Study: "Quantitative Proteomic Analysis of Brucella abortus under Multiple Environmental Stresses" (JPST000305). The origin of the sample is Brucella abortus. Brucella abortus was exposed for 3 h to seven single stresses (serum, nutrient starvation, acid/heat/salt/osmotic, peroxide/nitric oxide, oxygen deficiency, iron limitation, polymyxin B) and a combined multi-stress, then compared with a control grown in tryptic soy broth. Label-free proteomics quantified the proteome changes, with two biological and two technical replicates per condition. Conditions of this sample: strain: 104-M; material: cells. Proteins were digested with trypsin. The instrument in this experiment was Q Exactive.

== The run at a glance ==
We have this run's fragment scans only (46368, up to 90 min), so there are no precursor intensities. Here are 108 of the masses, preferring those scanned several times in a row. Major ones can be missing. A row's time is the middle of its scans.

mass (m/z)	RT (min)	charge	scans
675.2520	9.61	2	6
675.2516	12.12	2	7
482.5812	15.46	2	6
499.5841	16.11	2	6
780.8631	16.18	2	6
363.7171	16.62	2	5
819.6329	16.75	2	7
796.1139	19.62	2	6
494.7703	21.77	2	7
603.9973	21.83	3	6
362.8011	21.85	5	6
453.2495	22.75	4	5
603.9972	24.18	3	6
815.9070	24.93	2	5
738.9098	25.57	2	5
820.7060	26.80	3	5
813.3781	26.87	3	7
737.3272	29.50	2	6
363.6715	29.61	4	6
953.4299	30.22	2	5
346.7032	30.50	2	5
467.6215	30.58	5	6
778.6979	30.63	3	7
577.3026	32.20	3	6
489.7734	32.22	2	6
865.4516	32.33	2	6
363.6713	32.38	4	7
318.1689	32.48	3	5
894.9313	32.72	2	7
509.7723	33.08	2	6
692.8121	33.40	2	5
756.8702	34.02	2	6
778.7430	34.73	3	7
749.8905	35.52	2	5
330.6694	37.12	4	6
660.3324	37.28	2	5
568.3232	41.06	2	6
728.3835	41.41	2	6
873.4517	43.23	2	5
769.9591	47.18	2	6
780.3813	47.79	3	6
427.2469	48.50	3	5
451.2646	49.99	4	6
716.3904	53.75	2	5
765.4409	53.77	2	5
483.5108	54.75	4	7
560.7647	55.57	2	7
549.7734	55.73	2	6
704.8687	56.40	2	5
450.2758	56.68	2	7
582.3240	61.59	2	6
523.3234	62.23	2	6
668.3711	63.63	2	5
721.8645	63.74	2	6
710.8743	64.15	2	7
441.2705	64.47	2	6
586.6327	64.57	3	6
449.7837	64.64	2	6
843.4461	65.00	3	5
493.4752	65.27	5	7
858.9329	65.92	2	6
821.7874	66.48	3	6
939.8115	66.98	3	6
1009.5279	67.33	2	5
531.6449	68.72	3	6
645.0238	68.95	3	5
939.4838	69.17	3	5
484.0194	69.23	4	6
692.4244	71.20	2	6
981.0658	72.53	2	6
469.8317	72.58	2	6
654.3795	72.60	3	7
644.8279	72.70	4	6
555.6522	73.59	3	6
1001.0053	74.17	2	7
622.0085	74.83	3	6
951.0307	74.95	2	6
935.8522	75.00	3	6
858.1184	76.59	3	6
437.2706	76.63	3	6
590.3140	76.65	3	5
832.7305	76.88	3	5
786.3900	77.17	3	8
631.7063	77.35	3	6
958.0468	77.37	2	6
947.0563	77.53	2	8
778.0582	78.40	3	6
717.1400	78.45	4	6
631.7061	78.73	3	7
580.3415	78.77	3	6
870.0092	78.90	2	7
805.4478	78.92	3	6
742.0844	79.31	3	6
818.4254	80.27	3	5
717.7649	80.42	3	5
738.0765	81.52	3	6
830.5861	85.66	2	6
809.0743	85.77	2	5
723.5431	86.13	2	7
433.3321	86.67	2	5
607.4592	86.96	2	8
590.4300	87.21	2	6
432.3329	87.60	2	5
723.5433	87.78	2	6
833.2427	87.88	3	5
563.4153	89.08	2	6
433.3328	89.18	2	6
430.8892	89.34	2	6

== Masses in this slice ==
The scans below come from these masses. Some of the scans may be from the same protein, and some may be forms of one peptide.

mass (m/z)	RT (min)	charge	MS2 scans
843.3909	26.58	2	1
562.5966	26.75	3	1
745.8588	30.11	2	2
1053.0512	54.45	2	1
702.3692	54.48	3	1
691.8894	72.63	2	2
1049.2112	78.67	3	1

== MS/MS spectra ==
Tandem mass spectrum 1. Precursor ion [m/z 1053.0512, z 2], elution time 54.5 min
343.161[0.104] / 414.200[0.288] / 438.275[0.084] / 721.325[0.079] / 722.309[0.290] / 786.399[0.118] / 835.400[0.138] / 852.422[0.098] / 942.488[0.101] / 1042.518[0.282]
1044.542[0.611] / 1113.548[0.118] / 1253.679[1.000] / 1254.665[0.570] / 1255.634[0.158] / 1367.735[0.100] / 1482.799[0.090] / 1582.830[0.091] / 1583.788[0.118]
Rank 1: QLGSHTDIPLTPEEAVLER
Conf.: uncertain, 60%
From: NADPH-dependent 7-cyano-7-deazaguanine reductase (queF, Q57CV7), if the peptide is right
Peak labels: y8 942.488, y11 1253.679, y14 1582.830, b8 852.422, b7-H2O 721.325, b7-NH3 722.309, b8-NH3 835.400, b15-H2O^2 786.399, precursor-NH3^2 1044.542

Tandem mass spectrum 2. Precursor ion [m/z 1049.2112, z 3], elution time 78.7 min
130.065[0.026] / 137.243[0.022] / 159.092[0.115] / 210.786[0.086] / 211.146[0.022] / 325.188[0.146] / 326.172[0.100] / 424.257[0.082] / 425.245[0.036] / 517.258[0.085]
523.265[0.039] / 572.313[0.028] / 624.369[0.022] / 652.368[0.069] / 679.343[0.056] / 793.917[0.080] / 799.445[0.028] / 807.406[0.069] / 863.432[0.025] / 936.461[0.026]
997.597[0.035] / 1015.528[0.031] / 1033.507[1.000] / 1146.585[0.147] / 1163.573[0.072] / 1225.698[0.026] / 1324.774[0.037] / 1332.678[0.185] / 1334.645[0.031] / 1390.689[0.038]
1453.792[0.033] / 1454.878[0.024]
Rank 1: GGIPIDVFYQTGAAPLNVWIPEQGVANYR
Conf.: probable, 90%
From: NADPH-dependent 7-cyano-7-deazaguanine reductase (queF, Q57CV7)
Peak labels: y4 523.265, y6 679.343, y7 807.406, y8 936.461, y9 1033.507, y9^2 517.258, y10 1146.585, y11 1332.678, b4 325.188, b7 652.368, b8 799.445, b14 1390.689, a7 624.369, internal IP 211.146, internal PID 326.172, internal PLNV 424.257, internal PIDVF 572.313, imm. W 159.092

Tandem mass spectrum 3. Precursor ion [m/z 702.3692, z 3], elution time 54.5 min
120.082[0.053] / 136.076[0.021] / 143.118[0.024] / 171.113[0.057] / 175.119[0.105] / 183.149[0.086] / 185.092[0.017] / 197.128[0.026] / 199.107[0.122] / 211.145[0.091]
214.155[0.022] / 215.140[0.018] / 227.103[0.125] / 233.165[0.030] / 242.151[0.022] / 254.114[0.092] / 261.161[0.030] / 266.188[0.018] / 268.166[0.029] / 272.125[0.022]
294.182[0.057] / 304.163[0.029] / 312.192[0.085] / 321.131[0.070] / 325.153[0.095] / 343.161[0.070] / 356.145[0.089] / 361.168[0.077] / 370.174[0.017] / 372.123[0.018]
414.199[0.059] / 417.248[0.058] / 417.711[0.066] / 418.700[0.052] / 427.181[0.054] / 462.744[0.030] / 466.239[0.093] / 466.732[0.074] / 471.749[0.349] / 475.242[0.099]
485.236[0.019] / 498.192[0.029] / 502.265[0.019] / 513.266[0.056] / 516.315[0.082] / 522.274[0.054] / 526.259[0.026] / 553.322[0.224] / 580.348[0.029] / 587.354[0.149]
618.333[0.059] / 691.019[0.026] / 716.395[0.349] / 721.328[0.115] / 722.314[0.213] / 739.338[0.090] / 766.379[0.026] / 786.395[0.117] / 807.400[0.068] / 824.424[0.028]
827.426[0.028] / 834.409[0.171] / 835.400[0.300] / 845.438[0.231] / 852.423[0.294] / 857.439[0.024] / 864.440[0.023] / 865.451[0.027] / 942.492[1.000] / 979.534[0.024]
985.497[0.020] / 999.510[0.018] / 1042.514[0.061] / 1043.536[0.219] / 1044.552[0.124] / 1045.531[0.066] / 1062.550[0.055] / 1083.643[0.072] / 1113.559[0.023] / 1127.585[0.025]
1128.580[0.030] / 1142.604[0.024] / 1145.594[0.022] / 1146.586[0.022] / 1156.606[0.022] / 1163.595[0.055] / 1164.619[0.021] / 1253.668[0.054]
Rank 1: QLGSHTDIPLTPEEAVLER
Conf.: secure, 99%
From: NADPH-dependent 7-cyano-7-deazaguanine reductase (queF, Q57CV7)
Peak labels: y1 175.119, y2 304.163, y3 417.248, y4 516.315, y5 587.354, y5^2 294.182, y6 716.395, y7 845.438, y8 942.492, y8^2 471.749, y9 1043.536, y9^2 522.274, y11 1253.668, b2 242.151, b7 739.338, b7^2 370.174, b8 852.423, b9^2 475.242, b10 1062.550, b11 1163.595, y7-H2O 827.426, y8-H2O^2 462.744, y9-H2O^2 513.266, y11-H2O^2 618.333, b7-H2O 721.328, b7-NH3 722.314, b7-H2O^2 361.168, b8-H2O 834.409, b8-NH3 835.400, b8-H2O^2 417.711, b9-H2O^2 466.239, b9-NH3^2 466.732, b10-H2O 1044.552, b10-NH3 1045.531, b11-H2O 1145.594, b11-NH3 1146.586, b15-H2O^2 786.395, a2 214.155, a8 824.424, internal LG-CO 143.118, internal LG 171.113, internal IP-CO 183.149, internal LT-H2O 197.128, internal TP 199.107, internal IP 211.145, internal LT 215.140, internal PE 227.103, internal PLT 312.192, internal PEE 356.145, internal PEEA 427.181

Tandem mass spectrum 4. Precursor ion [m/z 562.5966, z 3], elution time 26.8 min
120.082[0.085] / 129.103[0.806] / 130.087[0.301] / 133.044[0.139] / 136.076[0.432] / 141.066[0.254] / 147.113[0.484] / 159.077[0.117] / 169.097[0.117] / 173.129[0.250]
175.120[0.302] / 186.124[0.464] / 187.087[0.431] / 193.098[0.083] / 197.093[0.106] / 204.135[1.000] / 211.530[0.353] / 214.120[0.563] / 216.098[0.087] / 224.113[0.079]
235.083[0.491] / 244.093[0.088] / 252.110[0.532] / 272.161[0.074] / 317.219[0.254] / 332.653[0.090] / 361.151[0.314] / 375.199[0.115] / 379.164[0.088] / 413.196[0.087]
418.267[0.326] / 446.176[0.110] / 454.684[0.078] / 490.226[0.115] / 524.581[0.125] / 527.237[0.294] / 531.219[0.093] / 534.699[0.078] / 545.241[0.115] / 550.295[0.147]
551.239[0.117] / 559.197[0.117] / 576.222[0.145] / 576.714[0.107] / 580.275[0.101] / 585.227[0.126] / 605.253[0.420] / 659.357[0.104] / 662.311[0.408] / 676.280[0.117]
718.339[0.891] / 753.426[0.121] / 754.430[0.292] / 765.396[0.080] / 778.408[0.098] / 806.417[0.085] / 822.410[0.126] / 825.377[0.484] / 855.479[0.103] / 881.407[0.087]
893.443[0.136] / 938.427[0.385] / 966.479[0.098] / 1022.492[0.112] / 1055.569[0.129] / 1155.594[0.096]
Rank 1: NHGAFHEDC[+57.0215]TVTIGK
Conf.: secure, 99%
From: NADPH-dependent 7-cyano-7-deazaguanine reductase (queF, Q57CV7)
Peak labels: y1 147.113, y2 204.135, y3 317.219, y4 418.267, y7 778.408, y8 893.443, y9 1022.492, y10^2 580.275, y14^3 524.581, b2 252.110, b5 527.237, b6^2 332.653, b8^2 454.684, b9^2 534.699, b10^2 585.227, y1-H2O 129.103, y1-NH3 130.087, y2-H2O 186.124, b2-NH3 235.083, b8-NH3^2 446.176, b10-H2O^2 576.222, b10-NH3^2 576.714, b12-H2O^2 676.280, a2 224.113, internal TIG 272.161, internal HGAF 413.196, imm. F 120.082, imm. C(cam) 133.044
Probably mixed in: ADGYIDDAER, 2+, precursor 562.75. Ions: y1 175.120, b3 244.093, y3 375.199, y4 490.226, y5 605.253, y6 718.339, y7 881.407, y8 938.427

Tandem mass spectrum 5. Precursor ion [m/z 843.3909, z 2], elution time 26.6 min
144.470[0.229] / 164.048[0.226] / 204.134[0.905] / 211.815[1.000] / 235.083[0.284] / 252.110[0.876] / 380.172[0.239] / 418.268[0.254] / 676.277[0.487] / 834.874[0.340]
The same neutral mass as scan 4, in a different charge state and at about the same time. Recurring here: that scan's b2, y2 and y4.
Rank 1: NHGAFHEDC[+57.0215]TVTIGK
Conf.: probable, 90%
From: NADPH-dependent 7-cyano-7-deazaguanine reductase (queF, Q57CV7)
Peak labels: y2 204.134, y4 418.268, b2 252.110, b4 380.172, b2-NH3 235.083, b12-H2O^2 676.277, precursor-NH3^2 834.874

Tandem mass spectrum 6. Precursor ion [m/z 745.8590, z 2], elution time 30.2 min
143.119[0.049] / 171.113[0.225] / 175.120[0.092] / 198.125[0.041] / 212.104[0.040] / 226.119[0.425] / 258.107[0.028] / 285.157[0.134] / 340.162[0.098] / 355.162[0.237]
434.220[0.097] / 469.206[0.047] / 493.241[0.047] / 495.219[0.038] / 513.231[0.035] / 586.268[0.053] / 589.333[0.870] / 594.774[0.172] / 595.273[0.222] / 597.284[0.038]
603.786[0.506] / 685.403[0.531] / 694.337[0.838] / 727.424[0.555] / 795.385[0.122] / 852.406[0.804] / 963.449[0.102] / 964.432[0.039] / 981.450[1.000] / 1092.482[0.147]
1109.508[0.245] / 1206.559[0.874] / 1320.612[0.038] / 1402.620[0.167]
Rank 1: VANPQEGTPYC[+57.0215]VR
Conf.: secure, 99%
From: NADPH-dependent 7-cyano-7-deazaguanine reductase (queF, Q57CV7)
Peak labels: y1 175.120, y3 434.220, y4 597.284, y5 694.337, y6 795.385, y7 852.406, y8 981.450, y9 1109.508, y10 1206.559, y10^2 603.786, y11 1320.612, b2 171.113, b3 285.157, y9-NH3 1092.482, y10-H2O^2 594.774, y10-NH3^2 595.273, b5-NH3 493.241, a2 143.119, internal PQ-CO 198.125, internal NP 212.104, internal PQ 226.119, internal QE 258.107, internal NPQ 340.162, internal PQE 355.162, internal NPQE 469.206, internal PQEGT 513.231

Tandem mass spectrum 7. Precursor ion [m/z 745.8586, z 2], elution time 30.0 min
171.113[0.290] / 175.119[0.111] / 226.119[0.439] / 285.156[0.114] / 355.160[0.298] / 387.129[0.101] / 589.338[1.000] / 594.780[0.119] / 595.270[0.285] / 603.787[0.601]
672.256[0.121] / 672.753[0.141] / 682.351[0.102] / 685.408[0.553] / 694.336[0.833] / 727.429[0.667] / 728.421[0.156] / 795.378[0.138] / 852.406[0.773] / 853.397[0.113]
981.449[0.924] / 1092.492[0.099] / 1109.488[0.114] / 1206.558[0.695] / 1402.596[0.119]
The same precursor as scan 6 and at about the same time. The peaks in common include scan 6's b3, y1, y5, y6, y7, y8, y10 and y10^2.
Rank 1: VANPQEGTPYC[+57.0215]VR
Conf.: secure, 99%
From: NADPH-dependent 7-cyano-7-deazaguanine reductase (queF, Q57CV7)
Peak labels: y1 175.119, y5 694.336, y6 795.378, y7 852.406, y8 981.449, y10 1206.558, y10^2 603.787, b2 171.113, b3 285.156, y9-NH3 1092.492, y10-H2O^2 594.780, y10-NH3^2 595.270, internal PQ 226.119, internal PQE 355.160

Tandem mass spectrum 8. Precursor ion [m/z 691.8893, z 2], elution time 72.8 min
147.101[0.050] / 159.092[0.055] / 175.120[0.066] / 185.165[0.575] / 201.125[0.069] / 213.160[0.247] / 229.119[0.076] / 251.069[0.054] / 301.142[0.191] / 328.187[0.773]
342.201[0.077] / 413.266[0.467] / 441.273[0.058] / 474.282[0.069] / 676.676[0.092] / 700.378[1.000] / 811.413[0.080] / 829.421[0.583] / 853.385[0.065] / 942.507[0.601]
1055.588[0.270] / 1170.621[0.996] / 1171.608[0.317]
Rank 1: LVDLLEPEWLR
Conf.: secure, 99%
From: NADPH-dependent 7-cyano-7-deazaguanine reductase (queF, Q57CV7)
Peak labels: y1 175.120, y3 474.282, y5 700.378, y6 829.421, y7 942.507, y8 1055.588, y9 1170.621, b2 213.160, b3 328.187, b4 441.273, y6-H2O 811.413, a2 185.165, internal DL-CO 201.125, internal DL 229.119, internal DLL 342.201, imm. W 159.092

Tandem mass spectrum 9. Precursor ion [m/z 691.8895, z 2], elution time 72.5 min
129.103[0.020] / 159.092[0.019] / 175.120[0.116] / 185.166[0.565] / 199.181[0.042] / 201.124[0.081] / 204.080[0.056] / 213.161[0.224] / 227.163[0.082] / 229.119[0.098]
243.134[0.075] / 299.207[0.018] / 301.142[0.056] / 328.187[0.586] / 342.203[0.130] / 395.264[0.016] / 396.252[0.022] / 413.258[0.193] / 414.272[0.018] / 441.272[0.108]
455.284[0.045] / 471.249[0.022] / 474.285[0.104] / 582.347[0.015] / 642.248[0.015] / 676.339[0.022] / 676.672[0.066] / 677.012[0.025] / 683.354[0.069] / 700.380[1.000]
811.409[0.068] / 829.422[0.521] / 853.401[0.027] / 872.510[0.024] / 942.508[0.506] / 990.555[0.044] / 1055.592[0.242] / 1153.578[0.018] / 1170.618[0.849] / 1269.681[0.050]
Same precursor as scan 8 and at about the same time. Shared peaks include that scan's b4, y1, y3, y5, y6, y7, y8 and y9.
Rank 1: LVDLLEPEWLR
Conf.: secure, 99%
From: NADPH-dependent 7-cyano-7-deazaguanine reductase (queF, Q57CV7)
Peak labels: y1 175.120, y3 474.285, y5 700.380, y6 829.422, y7 942.508, y8 1055.592, y9 1170.618, y10 1269.681, b2 213.161, b3 328.187, b4 441.272, y5-NH3 683.354, y6-H2O 811.409, a2 185.166, internal DL-CO 201.124, internal DL 229.119, internal LE 243.134, internal DLL 342.203, internal DLLE 471.249, imm. W 159.092

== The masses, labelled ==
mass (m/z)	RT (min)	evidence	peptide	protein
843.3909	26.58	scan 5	NHGAFHEDC[+57.0215]TVTIGK	queF
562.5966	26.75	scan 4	NHGAFHEDC[+57.0215]TVTIGK	queF
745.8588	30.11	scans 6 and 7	VANPQEGTPYC[+57.0215]VR	queF
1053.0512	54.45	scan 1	QLGSHTDIPLTPEEAVLER (uncertain)	queF, if the peptide is right
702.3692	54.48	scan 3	QLGSHTDIPLTPEEAVLER	queF
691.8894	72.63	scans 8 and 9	LVDLLEPEWLR	queF
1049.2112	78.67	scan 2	GGIPIDVFYQTGAAPLNVWIPEQGVANYR	queF

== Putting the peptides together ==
- Scans 2, 3, 4, 5, 6, 7, 8 and 9: 5 peptides of NADPH-dependent 7-cyano-7-deazaguanine reductase (queF, Q57CV7). These scans cover residues 12-43, 89-103, 105-115 and 124-152 of its 155 residues. Scan 1 may belong here too.